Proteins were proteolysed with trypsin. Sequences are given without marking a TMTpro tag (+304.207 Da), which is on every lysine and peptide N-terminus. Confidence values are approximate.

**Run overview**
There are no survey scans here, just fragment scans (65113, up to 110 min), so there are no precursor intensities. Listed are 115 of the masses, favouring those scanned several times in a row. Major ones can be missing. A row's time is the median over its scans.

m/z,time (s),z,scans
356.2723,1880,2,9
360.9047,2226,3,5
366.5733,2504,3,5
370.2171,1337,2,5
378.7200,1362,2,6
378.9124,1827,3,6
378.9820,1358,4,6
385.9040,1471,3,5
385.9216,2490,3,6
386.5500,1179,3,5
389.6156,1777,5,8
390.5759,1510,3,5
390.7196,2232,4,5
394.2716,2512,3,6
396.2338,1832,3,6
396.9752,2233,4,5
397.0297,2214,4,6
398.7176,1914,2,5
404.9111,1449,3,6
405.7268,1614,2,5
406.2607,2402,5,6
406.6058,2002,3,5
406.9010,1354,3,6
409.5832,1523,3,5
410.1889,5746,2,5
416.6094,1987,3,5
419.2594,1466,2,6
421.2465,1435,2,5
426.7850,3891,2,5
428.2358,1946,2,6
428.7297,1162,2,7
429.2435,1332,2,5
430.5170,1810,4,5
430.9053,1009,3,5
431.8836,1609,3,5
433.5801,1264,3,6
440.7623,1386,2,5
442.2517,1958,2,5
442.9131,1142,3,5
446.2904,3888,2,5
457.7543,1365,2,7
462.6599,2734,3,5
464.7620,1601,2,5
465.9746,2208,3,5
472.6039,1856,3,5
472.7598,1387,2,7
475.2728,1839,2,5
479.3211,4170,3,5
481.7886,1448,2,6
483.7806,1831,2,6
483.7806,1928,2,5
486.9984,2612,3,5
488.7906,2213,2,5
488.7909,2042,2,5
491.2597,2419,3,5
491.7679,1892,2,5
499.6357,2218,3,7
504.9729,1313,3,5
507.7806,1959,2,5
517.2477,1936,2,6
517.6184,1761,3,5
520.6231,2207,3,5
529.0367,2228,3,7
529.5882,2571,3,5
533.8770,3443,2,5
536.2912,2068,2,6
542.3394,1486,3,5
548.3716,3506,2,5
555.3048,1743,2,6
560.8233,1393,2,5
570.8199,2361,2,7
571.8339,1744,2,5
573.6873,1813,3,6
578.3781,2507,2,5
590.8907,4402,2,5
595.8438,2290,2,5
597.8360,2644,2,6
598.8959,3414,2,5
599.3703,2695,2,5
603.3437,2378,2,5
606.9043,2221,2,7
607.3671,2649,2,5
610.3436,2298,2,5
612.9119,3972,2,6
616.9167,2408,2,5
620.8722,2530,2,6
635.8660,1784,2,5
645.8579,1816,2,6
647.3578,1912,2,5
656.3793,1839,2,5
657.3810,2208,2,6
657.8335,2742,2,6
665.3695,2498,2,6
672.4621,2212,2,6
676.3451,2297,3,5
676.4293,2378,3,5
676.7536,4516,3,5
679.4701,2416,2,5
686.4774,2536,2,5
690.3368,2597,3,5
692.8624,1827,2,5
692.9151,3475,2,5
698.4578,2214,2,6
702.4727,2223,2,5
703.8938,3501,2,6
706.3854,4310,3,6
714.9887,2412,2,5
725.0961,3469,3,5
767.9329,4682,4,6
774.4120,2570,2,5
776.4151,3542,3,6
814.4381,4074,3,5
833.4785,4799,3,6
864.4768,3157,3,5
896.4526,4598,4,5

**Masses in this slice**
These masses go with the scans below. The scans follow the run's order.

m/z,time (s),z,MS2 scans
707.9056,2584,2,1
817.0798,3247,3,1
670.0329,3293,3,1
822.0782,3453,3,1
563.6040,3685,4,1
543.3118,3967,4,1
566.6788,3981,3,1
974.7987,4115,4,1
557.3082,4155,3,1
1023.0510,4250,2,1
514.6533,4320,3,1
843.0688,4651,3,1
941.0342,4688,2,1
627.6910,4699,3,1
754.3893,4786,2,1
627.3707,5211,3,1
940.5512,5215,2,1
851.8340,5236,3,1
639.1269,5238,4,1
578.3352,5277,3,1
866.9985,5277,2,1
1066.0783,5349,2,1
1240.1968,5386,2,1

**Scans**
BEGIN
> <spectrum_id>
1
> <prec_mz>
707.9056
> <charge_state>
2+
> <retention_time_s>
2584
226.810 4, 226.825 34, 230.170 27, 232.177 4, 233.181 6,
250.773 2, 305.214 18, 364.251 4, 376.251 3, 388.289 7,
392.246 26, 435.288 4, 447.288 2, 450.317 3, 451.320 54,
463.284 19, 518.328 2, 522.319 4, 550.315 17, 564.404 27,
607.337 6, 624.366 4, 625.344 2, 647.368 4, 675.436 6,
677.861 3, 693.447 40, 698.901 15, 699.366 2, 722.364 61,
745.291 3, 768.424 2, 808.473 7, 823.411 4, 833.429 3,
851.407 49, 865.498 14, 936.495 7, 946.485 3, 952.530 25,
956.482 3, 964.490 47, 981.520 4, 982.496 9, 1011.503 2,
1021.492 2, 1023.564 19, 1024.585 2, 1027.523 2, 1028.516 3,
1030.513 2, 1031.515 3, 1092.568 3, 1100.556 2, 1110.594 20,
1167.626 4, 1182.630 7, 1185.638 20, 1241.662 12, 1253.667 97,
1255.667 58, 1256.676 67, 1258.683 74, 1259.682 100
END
Assignments:
| m/z | ion |
|---|---|
| 451.320 | y1 +K |
| 564.404 | y2 +L |
| 693.447 | y3 +E |
| 808.473 | y4 +D |
| 865.498 | y5 +G |
| 952.530 | y6 +S |
| 1023.564 | y7 +A |
| 392.246 | b1 +S |
| 463.284 | b2 +A |
| 550.315 | b3 +S |
| 607.337 | b4 +G |
| 722.364 | b5 +D |
| 851.407 | b6 +E |
| 964.490 | b7 +L |
| 675.436 | y3-H2O |
| 946.485 | b7-H2O |
| 364.251 | a1 |
| 435.288 | a2 |
| 522.319 | a3 |
| 823.411 | a6 |
| 936.495 | a7 |
| 698.901 | parent-H2O++ |
| 305.214 | cleaved tag |
Call: SASGDELK, very high, 99%
Likely interfering peptide: AAAEGEMK, charge 2, m/z 707.89; its peaks: b2 447.288, b3 518.328, b4 647.368, y4 768.424, b6 833.429

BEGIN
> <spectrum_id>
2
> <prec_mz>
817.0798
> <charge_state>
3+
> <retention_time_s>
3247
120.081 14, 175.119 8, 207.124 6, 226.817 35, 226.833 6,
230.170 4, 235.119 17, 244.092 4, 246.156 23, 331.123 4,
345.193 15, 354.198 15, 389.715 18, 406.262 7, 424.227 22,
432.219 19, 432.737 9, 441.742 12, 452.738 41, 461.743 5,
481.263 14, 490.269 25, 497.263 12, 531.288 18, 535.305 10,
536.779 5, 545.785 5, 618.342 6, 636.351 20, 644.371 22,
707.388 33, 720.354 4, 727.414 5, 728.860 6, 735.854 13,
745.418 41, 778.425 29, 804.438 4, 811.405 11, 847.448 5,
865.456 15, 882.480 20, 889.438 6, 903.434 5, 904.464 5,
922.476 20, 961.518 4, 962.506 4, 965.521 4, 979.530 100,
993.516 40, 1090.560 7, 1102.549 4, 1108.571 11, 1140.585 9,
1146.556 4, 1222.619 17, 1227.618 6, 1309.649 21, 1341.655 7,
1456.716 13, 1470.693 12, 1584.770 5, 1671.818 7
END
Assignments:
| m/z | ion |
|---|---|
| 175.119 | y1 +R |
| 246.156 | y2 +A |
| 432.219 | y4 +GE |
| 531.288 | y5 +V |
| 644.371 | y6 +L |
| 745.418 | y7 +T |
| 882.480 | y8 +H |
| 441.742 | y8++ |
| 979.530 | y9 +P |
| 490.269 | y9++ |
| 1108.571 | y10 +E |
| 1222.619 | y11 +N |
| 1309.649 | y12 +S |
| 1456.716 | y13 +F |
| 728.860 | y13++ |
| 1584.770 | y15 +GA |
| 1671.818 | y16 +S |
| 406.262 | b1 +T |
| 535.305 | b2 +E |
| 636.351 | b3 +T |
| 707.388 | b4 +A |
| 778.425 | b5 +A |
| 865.456 | b6 +S |
| 922.476 | b7 +G |
| 993.516 | b8 +A |
| 1140.585 | b9 +F |
| 1227.618 | b10 +S |
| 1341.655 | b11 +N |
| 1470.693 | b12 +E |
| 903.434 | b15++ +PHT |
| 1102.549 | b19++ |
| 727.414 | y7-H2O |
| 432.737 | y8-H2O++ |
| 961.518 | y9-H2O |
| 962.506 | y9-NH3 |
| 481.263 | y9-H2O++ |
| 1090.560 | y10-H2O |
| 545.785 | y10-H2O++ |
| 720.354 | y13-NH3++ |
| 618.342 | b3-H2O |
| 847.448 | b6-H2O |
| 904.464 | b7-H2O |
| 965.521 | a8 |
| 811.405 | parent-NH3+++ |
| 207.124 | internal-PH-CO |
| 235.119 | internal-PH |
| 244.092 | internal-NE |
| 331.123 | internal-SNE |
| 120.081 | Imm-F |
Call: TETAASGAFSNEPHTLVGEAR, very high, 99%

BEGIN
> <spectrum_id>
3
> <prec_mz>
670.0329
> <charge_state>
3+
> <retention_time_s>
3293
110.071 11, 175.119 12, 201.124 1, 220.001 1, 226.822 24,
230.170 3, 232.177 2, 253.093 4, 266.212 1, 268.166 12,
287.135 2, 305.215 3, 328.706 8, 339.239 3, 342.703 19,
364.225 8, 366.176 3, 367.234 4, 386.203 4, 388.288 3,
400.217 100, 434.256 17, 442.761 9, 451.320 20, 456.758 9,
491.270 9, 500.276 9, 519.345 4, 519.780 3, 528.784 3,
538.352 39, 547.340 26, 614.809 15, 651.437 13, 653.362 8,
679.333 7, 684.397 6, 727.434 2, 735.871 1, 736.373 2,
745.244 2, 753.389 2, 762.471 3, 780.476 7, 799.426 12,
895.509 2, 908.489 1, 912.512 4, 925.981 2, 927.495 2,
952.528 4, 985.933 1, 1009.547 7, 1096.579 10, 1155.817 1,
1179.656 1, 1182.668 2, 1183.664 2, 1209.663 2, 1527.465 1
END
Assignments:
| m/z | ion |
|---|---|
| 451.320 | y1 +K |
| 538.352 | y2 +S |
| 651.437 | y3 +L |
| 780.476 | y4 +E |
| 895.509 | y5 +D |
| 952.528 | y6 +G |
| 1009.547 | y7 +G |
| 1096.579 | y8 +S |
| 1209.663 | y9 +I |
| 434.256 | b1 +E |
| 547.340 | b2 +L |
| 684.397 | b3 +H |
| 342.703 | b3++ |
| 799.426 | b4 +D |
| 400.217 | b4++ |
| 912.512 | b5 +I |
| 456.758 | b5++ |
| 500.276 | b6++ +S |
| 528.784 | b7++ +G |
| 614.809 | b9++ +GD |
| 679.333 | b10++ +E |
| 735.871 | b11++ +L |
| 762.471 | y4-H2O |
| 491.270 | b6-H2O++ |
| 519.780 | b7-H2O++ |
| 519.345 | a2 |
| 201.124 | internal-IS |
| 253.093 | internal-HD |
| 366.176 | internal-LHD |
| 110.071 | Imm-H |
| 305.215 | cleaved tag |
| 736.373 | b11++ isotope |
Call: ELHDISGGDELSK, very high, 99%

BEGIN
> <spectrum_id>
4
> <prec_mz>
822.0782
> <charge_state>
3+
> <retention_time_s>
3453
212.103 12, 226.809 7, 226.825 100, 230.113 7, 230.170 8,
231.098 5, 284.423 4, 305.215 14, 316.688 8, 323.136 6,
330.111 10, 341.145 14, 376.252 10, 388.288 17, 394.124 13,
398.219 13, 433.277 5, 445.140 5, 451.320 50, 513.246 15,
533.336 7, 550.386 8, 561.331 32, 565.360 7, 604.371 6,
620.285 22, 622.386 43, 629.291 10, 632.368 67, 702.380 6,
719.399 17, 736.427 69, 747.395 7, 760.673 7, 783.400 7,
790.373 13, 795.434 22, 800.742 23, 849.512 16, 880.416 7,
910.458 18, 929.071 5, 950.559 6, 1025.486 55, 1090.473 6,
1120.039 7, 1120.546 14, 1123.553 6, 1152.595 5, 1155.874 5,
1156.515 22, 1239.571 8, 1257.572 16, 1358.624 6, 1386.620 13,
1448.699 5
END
Assignments:
| m/z | ion |
|---|---|
| 451.320 | y1 +K |
| 565.360 | y2 +N |
| 622.386 | y3 +G |
| 736.427 | y4 +N |
| 849.512 | y5 +I |
| 950.559 | y6 +T |
| 376.252 | b1 +A |
| 433.277 | b2 +G |
| 561.331 | b3 +Q |
| 632.368 | b4 +A |
| 795.434 | b5 +Y |
| 910.458 | b6 +D |
| 1025.486 | b7 +D |
| 1257.572 | b9 +MT |
| 1386.620 | b10 +E |
| 604.371 | y3-H2O |
| 719.399 | y4-NH3 |
| 1239.571 | b9-H2O |
| 533.336 | a3 |
| 1358.624 | a10 |
| 212.103 | internal-QT-H2O |
| 230.113 | internal-QT |
| 231.098 | internal-TE |
| 394.124 | internal-YDD |
| 305.215 | cleaved tag |
Call: AGQAYDDMTEQTINGNK, very high, 99%

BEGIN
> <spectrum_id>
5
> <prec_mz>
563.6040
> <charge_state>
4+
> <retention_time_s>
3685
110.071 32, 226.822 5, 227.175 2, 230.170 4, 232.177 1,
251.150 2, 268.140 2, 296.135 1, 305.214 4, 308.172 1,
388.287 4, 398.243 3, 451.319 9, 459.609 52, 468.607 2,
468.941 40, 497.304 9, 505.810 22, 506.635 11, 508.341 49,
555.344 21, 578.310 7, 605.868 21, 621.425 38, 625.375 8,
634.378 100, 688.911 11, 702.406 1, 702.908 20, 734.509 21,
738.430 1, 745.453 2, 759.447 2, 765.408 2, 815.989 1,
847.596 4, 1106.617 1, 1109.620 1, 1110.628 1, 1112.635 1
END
Assignments:
| m/z | ion |
|---|---|
| 451.319 | y1 +K |
| 508.341 | y2 +G |
| 621.425 | y3 +I |
| 734.509 | y4 +L |
| 847.596 | y5 +L |
| 578.310 | b3 +TGD |
| 505.810 | b4++ +K |
| 555.344 | b5++ +V |
| 605.868 | b6++ +T |
| 634.378 | b7++ +G |
| 702.908 | b8++ +H |
| 468.941 | b8+++ |
| 759.447 | b9++ +L |
| 506.635 | b9+++ |
| 815.989 | b10++ +L |
| 625.375 | b7-H2O++ |
| 227.175 | internal-LL |
| 251.150 | internal-HL |
| 296.135 | internal-TGH |
| 308.172 | internal-GHL |
| 110.071 | Imm-H |
| 305.214 | cleaved tag |
Call: TGDKVTGHLLIGK, very high, 99%

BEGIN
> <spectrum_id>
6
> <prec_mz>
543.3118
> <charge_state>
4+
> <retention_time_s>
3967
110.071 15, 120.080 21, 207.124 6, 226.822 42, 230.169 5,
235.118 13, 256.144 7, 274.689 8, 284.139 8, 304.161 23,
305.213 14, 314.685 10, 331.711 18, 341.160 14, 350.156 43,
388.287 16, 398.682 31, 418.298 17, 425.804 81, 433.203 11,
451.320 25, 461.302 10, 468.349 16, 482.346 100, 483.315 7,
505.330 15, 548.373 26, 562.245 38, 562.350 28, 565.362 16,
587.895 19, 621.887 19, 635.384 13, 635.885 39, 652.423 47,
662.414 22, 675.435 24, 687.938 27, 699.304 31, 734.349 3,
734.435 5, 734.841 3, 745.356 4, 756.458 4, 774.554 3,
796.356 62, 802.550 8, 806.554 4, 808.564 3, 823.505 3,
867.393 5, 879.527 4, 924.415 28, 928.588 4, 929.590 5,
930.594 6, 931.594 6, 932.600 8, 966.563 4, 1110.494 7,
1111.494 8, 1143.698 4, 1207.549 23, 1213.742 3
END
Assignments:
| m/z | ion |
|---|---|
| 304.161 | y2 +ER |
| 433.203 | y3 +E |
| 562.245 | y4 +E |
| 699.304 | y5 +H |
| 350.156 | y5++ |
| 796.356 | y6 +P |
| 398.682 | y6++ |
| 867.393 | y7 +A |
| 924.415 | y8 +G |
| 1110.494 | y9 +W |
| 1207.549 | y10 +P |
| 418.298 | b1 +I |
| 425.804 | b2++ +K |
| 482.346 | b3++ +L |
| 652.423 | b6++ +PWG |
| 687.938 | b7++ +A |
| 207.124 | internal-PH-CO |
| 235.118 | internal-PH |
| 256.144 | internal-PW-CO |
| 284.139 | internal-PW |
| 341.160 | internal-PWG |
| 110.071 | Imm-H |
| 305.213 | cleaved tag |
| 1111.494 | y9 isotope |
Call: IKLPWGAPHEEER, very high, 99%

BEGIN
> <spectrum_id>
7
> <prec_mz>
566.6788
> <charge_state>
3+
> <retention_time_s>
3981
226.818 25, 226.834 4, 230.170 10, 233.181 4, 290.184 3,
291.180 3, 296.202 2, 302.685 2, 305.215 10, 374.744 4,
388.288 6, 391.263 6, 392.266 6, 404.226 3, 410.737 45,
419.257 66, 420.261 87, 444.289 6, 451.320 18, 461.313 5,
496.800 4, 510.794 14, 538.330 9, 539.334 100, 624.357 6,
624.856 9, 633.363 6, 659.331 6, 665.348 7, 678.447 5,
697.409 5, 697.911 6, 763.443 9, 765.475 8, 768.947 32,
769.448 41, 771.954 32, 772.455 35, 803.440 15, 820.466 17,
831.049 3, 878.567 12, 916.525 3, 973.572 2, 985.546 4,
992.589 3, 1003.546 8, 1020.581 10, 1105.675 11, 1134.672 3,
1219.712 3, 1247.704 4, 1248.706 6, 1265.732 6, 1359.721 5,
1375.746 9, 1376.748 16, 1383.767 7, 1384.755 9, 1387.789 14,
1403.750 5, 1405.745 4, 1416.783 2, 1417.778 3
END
Assignments: no ion series assigned
Call: unassigned

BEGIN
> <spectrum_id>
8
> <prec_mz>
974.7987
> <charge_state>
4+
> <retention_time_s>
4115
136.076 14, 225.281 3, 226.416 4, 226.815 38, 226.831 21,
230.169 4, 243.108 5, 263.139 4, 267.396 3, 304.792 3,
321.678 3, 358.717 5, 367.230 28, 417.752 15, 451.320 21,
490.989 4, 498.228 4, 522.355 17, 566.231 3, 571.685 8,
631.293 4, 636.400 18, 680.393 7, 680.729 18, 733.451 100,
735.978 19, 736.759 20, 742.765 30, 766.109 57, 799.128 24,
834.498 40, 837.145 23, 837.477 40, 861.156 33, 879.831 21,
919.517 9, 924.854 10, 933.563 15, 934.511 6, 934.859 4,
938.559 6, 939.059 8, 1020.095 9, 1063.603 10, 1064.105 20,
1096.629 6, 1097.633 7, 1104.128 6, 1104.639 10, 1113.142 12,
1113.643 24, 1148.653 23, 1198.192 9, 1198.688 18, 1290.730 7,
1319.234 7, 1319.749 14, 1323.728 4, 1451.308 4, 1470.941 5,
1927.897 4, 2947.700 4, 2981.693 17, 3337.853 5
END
Assignments:
| m/z | ion |
|---|---|
| 451.320 | y1 +K |
| 522.355 | y2 +A |
| 636.400 | y3 +N |
| 733.451 | y4 +P |
| 367.230 | y4++ |
| 834.498 | y5 +T |
| 417.752 | y5++ |
| 933.563 | y6 +V |
| 1096.629 | y7 +Y |
| 1470.941 | b5 |
| 735.978 | b5++ |
| 490.989 | b5+++ |
| 571.685 | b7+++ +QN |
| 938.559 | b8++ +Y |
| 1020.095 | b9++ +Y |
| 680.393 | b9+++ |
| 1063.603 | b10++ +S |
| 1113.142 | b11++ +V |
| 1148.653 | b12++ +A |
| 766.109 | b12+++ |
| 1198.192 | b13++ +V |
| 799.128 | b13+++ |
| 837.145 | b14+++ +N |
| 1290.730 | b15++ +A |
| 1319.234 | b16++ +G |
| 879.831 | b16+++ |
| 358.717 | y4-NH3++ |
| 1104.128 | b11-H2O++ |
| 243.108 | internal-QN |
| 263.139 | internal-YV |
| 136.076 | Imm-Y |
| 837.477 | b14+++ isotope |
| 939.059 | b8++ isotope |
| 1064.105 | b10++ isotope |
| 1097.633 | y7 isotope |
| 1104.639 | b11-H2O++ isotope |
| 1113.643 | b11++ isotope |
| 1198.688 | b13++ isotope |
Call: SKVKDQNYYSVAVNAGYYVTPNAK, very high, 99%

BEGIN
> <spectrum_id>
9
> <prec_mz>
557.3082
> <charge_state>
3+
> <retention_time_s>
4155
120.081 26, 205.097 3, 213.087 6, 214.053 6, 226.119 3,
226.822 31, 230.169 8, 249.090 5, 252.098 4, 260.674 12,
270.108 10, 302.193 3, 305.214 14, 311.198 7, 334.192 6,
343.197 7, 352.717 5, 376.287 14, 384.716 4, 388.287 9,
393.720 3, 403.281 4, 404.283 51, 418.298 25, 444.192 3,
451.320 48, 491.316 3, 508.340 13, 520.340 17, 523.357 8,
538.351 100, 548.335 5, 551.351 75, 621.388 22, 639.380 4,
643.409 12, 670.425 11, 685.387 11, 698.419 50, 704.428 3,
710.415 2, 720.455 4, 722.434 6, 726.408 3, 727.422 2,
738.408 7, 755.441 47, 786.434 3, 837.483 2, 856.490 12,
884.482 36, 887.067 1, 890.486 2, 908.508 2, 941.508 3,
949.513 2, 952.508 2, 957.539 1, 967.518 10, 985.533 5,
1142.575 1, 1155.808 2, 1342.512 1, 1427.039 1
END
Assignments:
| m/z | ion |
|---|---|
| 451.320 | y1 +K |
| 538.351 | y2 +S |
| 685.387 | y3 +M(ox) |
| 343.197 | y3++ |
| 786.434 | y4 +T |
| 393.720 | y4++ |
| 404.283 | b1 +V |
| 551.351 | b2 +F |
| 698.419 | b3 +F |
| 755.441 | b4 +G |
| 884.482 | b5 +E |
| 985.533 | b6 +T |
| 520.340 | y2-H2O |
| 260.674 | y2-H2O++ |
| 621.388 | y3-CH4SO |
| 311.198 | y3-CH4SO++ |
| 334.192 | y3-H2O++ |
| 722.434 | y4-CH4SO |
| 384.716 | y4-H2O++ |
| 967.518 | b6-H2O |
| 376.287 | a1 |
| 523.357 | a2 |
| 670.425 | a3 |
| 856.490 | a5 |
| 957.539 | a6 |
| 205.097 | internal-FG |
| 249.090 | internal-TM(ox) |
| 120.081 | Imm-F |
| 305.214 | cleaved tag |
Call: VFFGETM(ox)SK, very high, 99%

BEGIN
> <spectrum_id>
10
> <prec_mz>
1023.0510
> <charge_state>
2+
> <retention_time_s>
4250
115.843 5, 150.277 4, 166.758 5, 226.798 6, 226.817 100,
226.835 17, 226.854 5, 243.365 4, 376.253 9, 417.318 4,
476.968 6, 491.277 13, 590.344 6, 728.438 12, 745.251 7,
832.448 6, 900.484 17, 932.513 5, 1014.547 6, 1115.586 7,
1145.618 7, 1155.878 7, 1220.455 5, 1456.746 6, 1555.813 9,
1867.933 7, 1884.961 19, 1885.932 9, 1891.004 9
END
Assignments:
| m/z | ion |
|---|---|
| 728.438 | y7 |
| 900.484 | y9 +GD |
| 376.253 | b1 +A |
| 491.277 | b2 +D |
| 590.344 | b3 +V |
| 832.448 | b5 +NQ |
| 1145.618 | b8 +VVD |
| 1014.547 | parent-NH3++ |
Call: ADVNQVVDGDALQLAGR, high, 90%

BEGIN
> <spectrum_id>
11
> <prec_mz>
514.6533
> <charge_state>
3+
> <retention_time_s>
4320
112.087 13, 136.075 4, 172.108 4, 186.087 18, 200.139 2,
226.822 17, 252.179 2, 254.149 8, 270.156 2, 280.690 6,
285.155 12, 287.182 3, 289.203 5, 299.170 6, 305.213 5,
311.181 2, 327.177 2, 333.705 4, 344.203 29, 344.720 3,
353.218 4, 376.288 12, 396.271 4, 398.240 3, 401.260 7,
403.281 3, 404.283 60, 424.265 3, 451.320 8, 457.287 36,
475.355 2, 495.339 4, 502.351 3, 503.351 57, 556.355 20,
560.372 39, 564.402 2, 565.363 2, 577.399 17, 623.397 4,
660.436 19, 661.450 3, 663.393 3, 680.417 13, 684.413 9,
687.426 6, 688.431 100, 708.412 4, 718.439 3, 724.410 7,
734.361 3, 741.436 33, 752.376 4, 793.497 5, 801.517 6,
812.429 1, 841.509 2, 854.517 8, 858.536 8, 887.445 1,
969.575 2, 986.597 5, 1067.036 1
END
Assignments: no ion series assigned
Call: no reliable match

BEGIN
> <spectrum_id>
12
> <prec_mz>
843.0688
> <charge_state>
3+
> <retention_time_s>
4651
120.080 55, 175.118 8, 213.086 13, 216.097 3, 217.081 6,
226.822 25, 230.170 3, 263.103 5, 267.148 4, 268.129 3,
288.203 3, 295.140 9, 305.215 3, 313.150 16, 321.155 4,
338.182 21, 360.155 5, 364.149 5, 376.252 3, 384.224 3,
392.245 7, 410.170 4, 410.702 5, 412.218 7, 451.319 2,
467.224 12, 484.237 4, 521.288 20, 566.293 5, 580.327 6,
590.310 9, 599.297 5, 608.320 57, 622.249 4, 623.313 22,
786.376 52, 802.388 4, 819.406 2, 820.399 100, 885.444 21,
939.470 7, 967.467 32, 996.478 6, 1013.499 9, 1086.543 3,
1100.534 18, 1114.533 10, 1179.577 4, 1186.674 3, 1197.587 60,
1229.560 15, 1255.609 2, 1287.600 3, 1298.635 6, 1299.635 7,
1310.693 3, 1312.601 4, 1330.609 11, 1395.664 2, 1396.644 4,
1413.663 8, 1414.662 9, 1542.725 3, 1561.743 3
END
Assignments:
| m/z | ion |
|---|---|
| 175.118 | y1 +R |
| 338.182 | y2 +Y |
| 467.224 | y3 +E |
| 566.293 | y4 +V |
| 623.313 | y5 +G |
| 786.376 | y6 +Y |
| 885.444 | y7 +V |
| 1013.499 | y8 +Q |
| 1100.534 | y9 +S |
| 1197.587 | y10 +P |
| 599.297 | y10++ |
| 1298.635 | y11 +T |
| 1413.663 | y12 +D |
| 392.245 | b1 +S |
| 521.288 | b2 +E |
| 608.320 | b3 +S |
| 820.399 | b5 +PD |
| 967.467 | b6 +F |
| 1114.533 | b7 +F |
| 1229.560 | b8 +D |
| 1330.609 | b9 +T |
| 321.155 | y2-NH3 |
| 996.478 | y8-NH3 |
| 1179.577 | y10-H2O |
| 1396.644 | y12-NH3 |
| 1542.725 | y13-H2O |
| 590.310 | b3-H2O |
| 802.388 | b5-H2O |
| 1312.601 | b9-H2O |
| 580.327 | a3 |
| 939.470 | a6 |
| 1086.543 | a7 |
| 213.086 | internal-PD |
| 216.097 | internal-SQ |
| 217.081 | internal-ES |
| 263.103 | internal-DF |
| 295.140 | internal-PSQ-H2O |
| 313.150 | internal-PSQ |
| 360.155 | internal-PDF |
| 364.149 | internal-FDT |
| 410.170 | internal-DFF |
| 412.218 | internal-PSQV |
| 622.249 | internal-PDFFD |
| 120.080 | Imm-F |
| 305.215 | cleaved tag |
| 1299.635 | y11 isotope |
| 1414.662 | y12 isotope |
Call: SESPDFFDTPSQVYGVEYR, very high, 99%

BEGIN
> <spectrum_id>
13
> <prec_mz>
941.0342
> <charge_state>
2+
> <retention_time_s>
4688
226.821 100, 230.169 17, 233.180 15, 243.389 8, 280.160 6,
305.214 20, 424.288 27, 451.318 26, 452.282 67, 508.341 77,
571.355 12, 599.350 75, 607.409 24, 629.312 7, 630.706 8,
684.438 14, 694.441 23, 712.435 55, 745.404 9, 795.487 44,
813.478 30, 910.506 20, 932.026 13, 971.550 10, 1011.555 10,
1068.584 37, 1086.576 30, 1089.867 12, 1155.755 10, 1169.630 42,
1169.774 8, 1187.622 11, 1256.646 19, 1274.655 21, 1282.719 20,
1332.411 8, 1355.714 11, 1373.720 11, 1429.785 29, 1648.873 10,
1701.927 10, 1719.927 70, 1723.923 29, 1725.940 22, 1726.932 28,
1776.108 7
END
Assignments:
| m/z | ion |
|---|---|
| 451.318 | y1 +K |
| 508.341 | y2 +G |
| 607.409 | y3 +V |
| 694.441 | y4 +S |
| 795.487 | y5 +T |
| 910.506 | y6 +D |
| 1011.555 | y7 +T |
| 1068.584 | y8 +G |
| 1169.630 | y9 +T |
| 1282.719 | y10 +I |
| 1429.785 | y11 +F |
| 452.282 | b1 +F |
| 599.350 | b2 +F |
| 712.435 | b3 +I |
| 813.478 | b4 +T |
| 971.550 | b6 +GT |
| 1086.576 | b7 +D |
| 1187.622 | b8 +T |
| 1274.655 | b9 +S |
| 1373.720 | b10 +V |
| 1256.646 | b9-H2O |
| 1355.714 | b10-H2O |
| 424.288 | a1 |
| 571.355 | a2 |
| 684.438 | a3 |
| 932.026 | parent-H2O++ |
| 305.214 | cleaved tag |
Call: FFITGTDTSVGK, very high, 99%

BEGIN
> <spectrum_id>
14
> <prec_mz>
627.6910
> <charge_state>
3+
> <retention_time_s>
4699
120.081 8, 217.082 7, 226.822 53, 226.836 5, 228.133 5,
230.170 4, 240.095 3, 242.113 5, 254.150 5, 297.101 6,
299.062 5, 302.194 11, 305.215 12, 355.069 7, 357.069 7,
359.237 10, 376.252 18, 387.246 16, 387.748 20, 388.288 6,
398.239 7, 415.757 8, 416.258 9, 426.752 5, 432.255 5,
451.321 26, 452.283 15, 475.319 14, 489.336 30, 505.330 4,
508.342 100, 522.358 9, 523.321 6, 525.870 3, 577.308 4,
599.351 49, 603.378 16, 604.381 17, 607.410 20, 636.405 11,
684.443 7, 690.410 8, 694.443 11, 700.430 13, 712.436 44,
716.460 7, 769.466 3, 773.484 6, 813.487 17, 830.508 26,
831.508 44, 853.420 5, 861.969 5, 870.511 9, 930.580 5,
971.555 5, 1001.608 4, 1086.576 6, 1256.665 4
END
The same neutral mass as scan 13, in a different charge state and at about the same time. Shared peaks include that scan's b3, b4, b6, b7, y1, y2, y3 and y4.
Assignments:
| m/z | ion |
|---|---|
| 451.321 | y1 +K |
| 508.342 | y2 +G |
| 607.410 | y3 +V |
| 694.443 | y4 +S |
| 452.283 | b1 +F |
| 599.351 | b2 +F |
| 712.436 | b3 +I |
| 813.487 | b4 +T |
| 870.511 | b5 +G |
| 971.555 | b6 +T |
| 1086.576 | b7 +D |
| 684.443 | a3 |
| 217.082 | internal-TD |
| 120.081 | Imm-F |
| 305.215 | cleaved tag |
Call: FFITGTDTSVGK, very high, 99%

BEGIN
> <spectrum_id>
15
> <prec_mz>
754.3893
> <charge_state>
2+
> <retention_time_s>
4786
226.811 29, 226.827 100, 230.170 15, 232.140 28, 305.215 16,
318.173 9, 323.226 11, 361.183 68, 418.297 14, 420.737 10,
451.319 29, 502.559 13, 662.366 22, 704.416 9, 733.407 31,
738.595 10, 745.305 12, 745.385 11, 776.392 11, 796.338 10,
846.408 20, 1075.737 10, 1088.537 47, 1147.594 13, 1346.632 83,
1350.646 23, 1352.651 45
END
Assignments:
| m/z | ion |
|---|---|
| 232.140 | y2 +GR |
| 361.183 | y3 +E |
| 846.408 | y7 |
| 1088.537 | y9 +IE |
| 662.366 | b3 +DIE |
| 733.407 | b4 +A |
| 1147.594 | b7 +WLD |
| 745.385 | parent-H2O++ |
| 305.215 | cleaved tag |
Call: DIEAWLDEGR, very high, 99%

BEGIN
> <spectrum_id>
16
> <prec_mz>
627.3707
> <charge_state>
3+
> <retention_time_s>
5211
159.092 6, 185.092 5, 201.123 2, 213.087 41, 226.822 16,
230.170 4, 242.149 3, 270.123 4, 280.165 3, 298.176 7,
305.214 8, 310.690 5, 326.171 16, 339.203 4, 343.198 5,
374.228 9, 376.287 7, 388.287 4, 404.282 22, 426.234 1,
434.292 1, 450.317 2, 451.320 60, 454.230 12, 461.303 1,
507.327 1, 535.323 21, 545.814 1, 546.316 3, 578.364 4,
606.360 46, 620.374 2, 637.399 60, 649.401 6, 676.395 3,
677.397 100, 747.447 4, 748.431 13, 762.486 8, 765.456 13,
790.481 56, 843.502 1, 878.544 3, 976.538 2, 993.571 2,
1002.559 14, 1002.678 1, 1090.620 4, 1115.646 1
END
Assignments:
| m/z | ion |
|---|---|
| 451.320 | y1 +K |
| 637.399 | y2 +W |
| 765.456 | y3 +Q |
| 878.544 | y4 +I |
| 993.571 | y5 +D |
| 1090.620 | y6 +P |
| 545.814 | y6++ |
| 404.282 | b1 +V |
| 535.323 | b2 +M |
| 606.360 | b3 +A |
| 677.397 | b4 +A |
| 790.481 | b5 +L |
| 1002.559 | b7 +PD |
| 1115.646 | b8 +I |
| 434.292 | y1-NH3 |
| 620.374 | y2-NH3 |
| 310.690 | y2-NH3++ |
| 747.447 | y3-H2O |
| 748.431 | y3-NH3 |
| 976.538 | y5-NH3 |
| 376.287 | a1 |
| 507.327 | a2 |
| 578.364 | a3 |
| 649.401 | a4 |
| 762.486 | a5 |
| 185.092 | internal-PD-CO |
| 213.087 | internal-PD |
| 242.149 | internal-IQ |
| 326.171 | internal-LPD |
| 454.230 | internal-PDIQ |
| 159.092 | Imm-W |
| 305.214 | cleaved tag |
Call: VMAALPDIQWK, very high, 99%

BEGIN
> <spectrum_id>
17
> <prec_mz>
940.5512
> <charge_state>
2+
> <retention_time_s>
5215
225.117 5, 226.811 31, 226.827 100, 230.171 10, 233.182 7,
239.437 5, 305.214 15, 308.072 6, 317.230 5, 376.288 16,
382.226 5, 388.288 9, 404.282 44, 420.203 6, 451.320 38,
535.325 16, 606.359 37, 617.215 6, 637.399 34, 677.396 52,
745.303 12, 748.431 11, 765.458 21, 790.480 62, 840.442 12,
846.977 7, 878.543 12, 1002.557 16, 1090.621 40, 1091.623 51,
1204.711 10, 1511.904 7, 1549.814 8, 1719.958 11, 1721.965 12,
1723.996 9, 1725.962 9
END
The same neutral mass as scan 16, at another charge and at about the same time. Shared peaks include that scan's b4, b5, b7, y1, y2, y3, y4 and y6.
Assignments:
| m/z | ion |
|---|---|
| 451.320 | y1 +K |
| 637.399 | y2 +W |
| 765.458 | y3 +Q |
| 878.543 | y4 +I |
| 1090.621 | y6 +PD |
| 404.282 | b1 +V |
| 535.325 | b2 +M |
| 606.359 | b3 +A |
| 677.396 | b4 +A |
| 790.480 | b5 +L |
| 1002.557 | b7 +PD |
| 748.431 | y3-NH3 |
| 376.288 | a1 |
| 305.214 | cleaved tag |
| 1091.623 | y6 isotope |
Call: VMAALPDIQWK, very high, 99%

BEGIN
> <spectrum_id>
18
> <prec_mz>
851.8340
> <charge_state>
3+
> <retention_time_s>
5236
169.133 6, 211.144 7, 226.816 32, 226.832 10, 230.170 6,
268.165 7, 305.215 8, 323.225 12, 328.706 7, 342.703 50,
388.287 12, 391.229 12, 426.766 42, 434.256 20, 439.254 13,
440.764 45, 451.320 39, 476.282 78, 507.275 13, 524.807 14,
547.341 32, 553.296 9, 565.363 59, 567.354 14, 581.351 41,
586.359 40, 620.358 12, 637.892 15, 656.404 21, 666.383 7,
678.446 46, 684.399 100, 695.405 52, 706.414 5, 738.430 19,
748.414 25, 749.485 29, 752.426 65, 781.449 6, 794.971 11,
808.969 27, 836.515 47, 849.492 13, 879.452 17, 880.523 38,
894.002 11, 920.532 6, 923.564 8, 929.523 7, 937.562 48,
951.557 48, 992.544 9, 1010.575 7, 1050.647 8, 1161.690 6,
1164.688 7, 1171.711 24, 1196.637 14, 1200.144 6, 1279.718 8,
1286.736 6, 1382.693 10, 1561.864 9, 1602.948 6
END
Assignments:
| m/z | ion |
|---|---|
| 451.320 | y1 +K |
| 565.363 | y2 +N |
| 678.446 | y3 +L |
| 749.485 | y4 +A |
| 836.515 | y5 +S |
| 937.562 | y6 +T |
| 1050.647 | y7 +L |
| 1164.688 | y8 +N |
| 1279.718 | y9 +D |
| 1602.948 | y12 +PLL |
| 434.256 | b1 +E |
| 547.341 | b2 +L |
| 684.399 | b3 +H |
| 342.703 | b3++ |
| 781.449 | b4 +P |
| 391.229 | b4++ |
| 880.523 | b5 +V |
| 440.764 | b5++ |
| 951.557 | b6 +A |
| 476.282 | b6++ |
| 524.807 | b7++ +P |
| 1161.690 | b8 +L |
| 581.351 | b8++ |
| 637.892 | b9++ +L |
| 695.405 | b10++ +D |
| 752.426 | b11++ +N |
| 808.969 | b12++ +L |
| 920.532 | y6-NH3 |
| 666.383 | b3-H2O |
| 894.002 | b14-H2O++ |
| 929.523 | b15-H2O++ |
| 656.404 | a3 |
| 923.564 | a6 |
| 211.144 | internal-PL |
| 268.165 | internal-PVA |
| 439.254 | internal-PLLD |
| 553.296 | internal-PLLDN |
| 305.215 | cleaved tag |
Call: ELHPVAPLLDNLTSALNK, very high, 99%

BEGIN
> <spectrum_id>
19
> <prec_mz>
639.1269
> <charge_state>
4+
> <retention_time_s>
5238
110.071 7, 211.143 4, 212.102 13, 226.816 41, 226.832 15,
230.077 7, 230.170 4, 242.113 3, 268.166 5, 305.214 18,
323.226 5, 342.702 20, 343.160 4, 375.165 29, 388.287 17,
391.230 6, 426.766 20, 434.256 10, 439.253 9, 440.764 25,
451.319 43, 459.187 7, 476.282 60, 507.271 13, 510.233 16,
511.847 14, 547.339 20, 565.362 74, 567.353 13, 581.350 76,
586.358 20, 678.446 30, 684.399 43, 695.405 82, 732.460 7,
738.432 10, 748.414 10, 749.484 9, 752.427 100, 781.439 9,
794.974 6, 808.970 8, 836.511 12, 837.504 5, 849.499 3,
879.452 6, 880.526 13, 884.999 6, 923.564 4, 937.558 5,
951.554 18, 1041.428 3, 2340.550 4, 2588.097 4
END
Same neutral mass as scan 18, in a different charge state and at about the same time. Shared peaks include scan 18's b11++, b12++, y1, y2, y3, y4, y5 and y6.
Assignments:
| m/z | ion |
|---|---|
| 451.319 | y1 +K |
| 565.362 | y2 +N |
| 678.446 | y3 +L |
| 749.484 | y4 +A |
| 836.511 | y5 +S |
| 937.558 | y6 +T |
| 434.256 | b1 +E |
| 547.339 | b2 +L |
| 684.399 | b3 +H |
| 342.702 | b3++ |
| 391.230 | b4++ +P |
| 880.526 | b5 +V |
| 440.764 | b5++ |
| 951.554 | b6 +A |
| 476.282 | b6++ |
| 581.350 | b8++ +PL |
| 695.405 | b10++ +LD |
| 752.427 | b11++ +N |
| 808.970 | b12++ +L |
| 732.460 | y4-NH3 |
| 923.564 | a6 |
| 211.143 | internal-PL |
| 230.077 | internal-DN |
| 268.166 | internal-PVA |
| 343.160 | internal-LDN |
| 439.253 | internal-PLLD |
| 110.071 | Imm-H |
| 305.214 | cleaved tag |
Call: ELHPVAPLLDNLTSALNK, very high, 99%

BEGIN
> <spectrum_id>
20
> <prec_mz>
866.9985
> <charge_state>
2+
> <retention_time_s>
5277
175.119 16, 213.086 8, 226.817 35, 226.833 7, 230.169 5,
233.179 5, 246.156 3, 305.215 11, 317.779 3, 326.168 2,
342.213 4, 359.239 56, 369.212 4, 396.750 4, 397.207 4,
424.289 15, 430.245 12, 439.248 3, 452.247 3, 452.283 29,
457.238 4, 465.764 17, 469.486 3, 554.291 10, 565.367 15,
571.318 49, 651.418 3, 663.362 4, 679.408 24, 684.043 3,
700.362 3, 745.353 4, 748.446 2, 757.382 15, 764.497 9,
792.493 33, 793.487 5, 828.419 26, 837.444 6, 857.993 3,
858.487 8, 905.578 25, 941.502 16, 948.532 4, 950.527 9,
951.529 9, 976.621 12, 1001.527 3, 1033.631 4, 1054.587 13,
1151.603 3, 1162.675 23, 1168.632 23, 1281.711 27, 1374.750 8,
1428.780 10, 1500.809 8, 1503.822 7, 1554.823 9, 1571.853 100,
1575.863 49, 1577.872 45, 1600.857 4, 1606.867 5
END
Assignments:
| m/z | ion |
|---|---|
| 175.119 | y1 +R |
| 246.156 | y2 +A |
| 359.239 | y3 +I |
| 571.318 | y5 +PD |
| 700.362 | y6 +E |
| 757.382 | y7 +G |
| 828.419 | y8 +A |
| 941.502 | y9 +I |
| 1054.587 | y10 +L |
| 1168.632 | y11 +N |
| 1281.711 | y12 +L |
| 452.283 | b1 +F |
| 565.367 | b2 +L |
| 679.408 | b3 +N |
| 792.493 | b4 +L |
| 905.578 | b5 +I |
| 976.621 | b6 +A |
| 1033.631 | b7 +G |
| 1162.675 | b8 +E |
| 1374.750 | b10 +PD |
| 342.213 | y3-NH3 |
| 457.238 | y4-NH3 |
| 554.291 | y5-NH3 |
| 1151.603 | y11-NH3 |
| 424.289 | a1 |
| 651.418 | a3 |
| 764.497 | a4 |
| 857.993 | parent-H2O++ |
| 858.487 | parent-NH3++ |
| 213.086 | internal-PD |
| 326.168 | internal-PDI |
| 397.207 | internal-PDIA |
| 305.215 | cleaved tag |
Call: FLNLIAGEPDIAR, very high, 99%

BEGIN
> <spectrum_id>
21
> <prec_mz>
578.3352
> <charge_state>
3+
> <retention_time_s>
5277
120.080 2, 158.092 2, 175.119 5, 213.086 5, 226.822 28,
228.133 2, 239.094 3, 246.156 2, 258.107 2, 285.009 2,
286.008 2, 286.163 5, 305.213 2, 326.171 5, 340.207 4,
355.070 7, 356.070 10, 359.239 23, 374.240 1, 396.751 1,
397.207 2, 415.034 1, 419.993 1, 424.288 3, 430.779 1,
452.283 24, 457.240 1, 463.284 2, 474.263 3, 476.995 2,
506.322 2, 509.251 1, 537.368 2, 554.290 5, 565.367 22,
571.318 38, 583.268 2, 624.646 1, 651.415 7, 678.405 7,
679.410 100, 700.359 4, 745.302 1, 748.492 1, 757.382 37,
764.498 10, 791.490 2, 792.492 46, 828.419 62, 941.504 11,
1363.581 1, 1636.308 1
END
Same neutral mass as scan 20, in a different charge state and at about the same time. Shared peaks include that scan's y1, y2, y3, y5, y6, y7, y8 and y9.
Assignments:
| m/z | ion |
|---|---|
| 175.119 | y1 +R |
| 246.156 | y2 +A |
| 359.239 | y3 +I |
| 474.263 | y4 +D |
| 571.318 | y5 +P |
| 286.163 | y5++ |
| 700.359 | y6 +E |
| 757.382 | y7 +G |
| 828.419 | y8 +A |
| 941.504 | y9 +I |
| 452.283 | b1 +F |
| 565.367 | b2 +L |
| 679.410 | b3 +N |
| 792.492 | b4 +L |
| 158.092 | y1-NH3 |
| 457.240 | y4-NH3 |
| 554.290 | y5-NH3 |
| 424.288 | a1 |
| 537.368 | a2 |
| 651.415 | a3 |
| 764.498 | a4 |
| 213.086 | internal-PD |
| 228.133 | internal-LN |
| 258.107 | internal-AGE |
| 326.171 | internal-PDI |
| 397.207 | internal-PDIA |
| 120.080 | Imm-F |
| 305.213 | cleaved tag |
Call: FLNLIAGEPDIAR, very high, 99%

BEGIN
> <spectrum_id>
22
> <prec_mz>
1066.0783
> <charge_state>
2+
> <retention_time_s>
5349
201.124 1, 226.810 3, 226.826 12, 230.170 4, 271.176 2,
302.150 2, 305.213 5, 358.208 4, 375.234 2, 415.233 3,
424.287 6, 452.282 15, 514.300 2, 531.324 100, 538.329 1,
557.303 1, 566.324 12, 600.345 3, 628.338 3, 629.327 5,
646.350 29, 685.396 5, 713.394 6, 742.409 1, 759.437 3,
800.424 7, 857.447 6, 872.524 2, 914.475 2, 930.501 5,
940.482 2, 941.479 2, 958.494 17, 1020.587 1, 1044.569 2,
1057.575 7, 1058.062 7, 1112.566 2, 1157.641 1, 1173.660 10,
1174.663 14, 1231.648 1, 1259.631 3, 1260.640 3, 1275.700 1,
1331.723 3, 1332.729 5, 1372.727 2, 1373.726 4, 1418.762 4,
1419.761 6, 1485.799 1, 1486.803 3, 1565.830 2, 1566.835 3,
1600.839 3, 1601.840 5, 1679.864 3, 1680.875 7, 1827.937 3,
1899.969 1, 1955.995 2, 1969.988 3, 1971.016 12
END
Assignments:
| m/z | ion |
|---|---|
| 375.234 | y3 +SLR |
| 531.324 | y5 +GV |
| 646.350 | y6 +N(deam) |
| 759.437 | y7 +I |
| 872.524 | y8 +L |
| 1173.660 | y11 +PGF |
| 1331.723 | y13 +GT |
| 1418.762 | y14 +S |
| 1565.830 | y15 +F |
| 1679.864 | y16 +N |
| 452.282 | b1 +F |
| 566.324 | b2 +N |
| 713.394 | b3 +F |
| 800.424 | b4 +S |
| 857.447 | b5 +G |
| 958.494 | b6 +T |
| 1112.566 | b8 +PG |
| 1259.631 | b9 +F |
| 1372.727 | b10 +L |
| 1485.799 | b11 +I |
| 1600.839 | b12 +N(deam) |
| 271.176 | y2-NH3 |
| 358.208 | y3-NH3 |
| 514.300 | y5-NH3 |
| 628.338 | y6-H2O |
| 629.327 | y6-NH3 |
| 742.409 | y7-NH3 |
| 940.482 | b6-H2O |
| 424.287 | a1 |
| 538.329 | a2 |
| 685.396 | a3 |
| 930.501 | a6 |
| 1231.648 | a9 |
| 201.124 | internal-SL |
| 302.150 | internal-PGF |
| 415.233 | internal-PGFL |
| 305.213 | cleaved tag |
| 1174.663 | y11 isotope |
| 1260.640 | b9 isotope |
| 1332.729 | y13 isotope |
| 1419.761 | y14 isotope |
| 1566.835 | y15 isotope |
Call: FNFSGTPGFLIN(deam)GVSLR, very high, 99%

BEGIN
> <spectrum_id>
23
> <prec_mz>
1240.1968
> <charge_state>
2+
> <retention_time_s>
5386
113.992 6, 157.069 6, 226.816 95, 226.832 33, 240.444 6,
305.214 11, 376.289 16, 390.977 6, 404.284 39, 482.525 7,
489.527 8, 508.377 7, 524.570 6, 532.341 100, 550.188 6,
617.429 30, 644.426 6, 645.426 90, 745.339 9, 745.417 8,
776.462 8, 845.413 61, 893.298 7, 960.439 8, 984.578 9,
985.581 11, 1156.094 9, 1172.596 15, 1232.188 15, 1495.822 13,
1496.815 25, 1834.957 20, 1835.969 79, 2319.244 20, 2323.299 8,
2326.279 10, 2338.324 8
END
Assignments:
| m/z | ion |
|---|---|
| 845.413 | y7 |
| 960.439 | y8 +D |
| 1172.596 | y10 +LV |
| 1495.822 | y13 +PLI |
| 1834.957 | y16 +PQN |
| 404.284 | b1 +V |
| 532.341 | b2 +Q |
| 645.426 | b3 +I |
| 984.578 | b6 +PQN |
| 376.289 | a1 |
| 617.429 | a3 |
| 305.214 | cleaved tag |
| 985.581 | b6 isotope |
Call: VQIPQNPLILVDGSSYLYR, high, 90%

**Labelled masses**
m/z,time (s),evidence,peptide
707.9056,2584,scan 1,SASGDELK
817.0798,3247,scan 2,TETAASGAFSNEPHTLVGEAR
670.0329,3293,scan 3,ELHDISGGDELSK
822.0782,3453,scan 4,AGQAYDDMTEQTINGNK
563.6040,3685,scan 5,TGDKVTGHLLIGK
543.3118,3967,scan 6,IKLPWGAPHEEER
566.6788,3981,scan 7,unassigned
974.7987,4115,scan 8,SKVKDQNYYSVAVNAGYYVTPNAK
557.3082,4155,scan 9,VFFGETM(ox)SK
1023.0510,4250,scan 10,ADVNQVVDGDALQLAGR
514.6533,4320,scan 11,unassigned
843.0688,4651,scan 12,SESPDFFDTPSQVYGVEYR
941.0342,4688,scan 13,FFITGTDTSVGK
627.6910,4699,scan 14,FFITGTDTSVGK
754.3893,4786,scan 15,DIEAWLDEGR
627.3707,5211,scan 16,VMAALPDIQWK
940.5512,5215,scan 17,VMAALPDIQWK
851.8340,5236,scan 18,ELHPVAPLLDNLTSALNK
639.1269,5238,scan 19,ELHPVAPLLDNLTSALNK
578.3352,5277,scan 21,FLNLIAGEPDIAR
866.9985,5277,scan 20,FLNLIAGEPDIAR
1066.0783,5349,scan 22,FNFSGTPGFLIN(deam)GVSLR
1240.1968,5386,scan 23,VQIPQNPLILVDGSSYLYR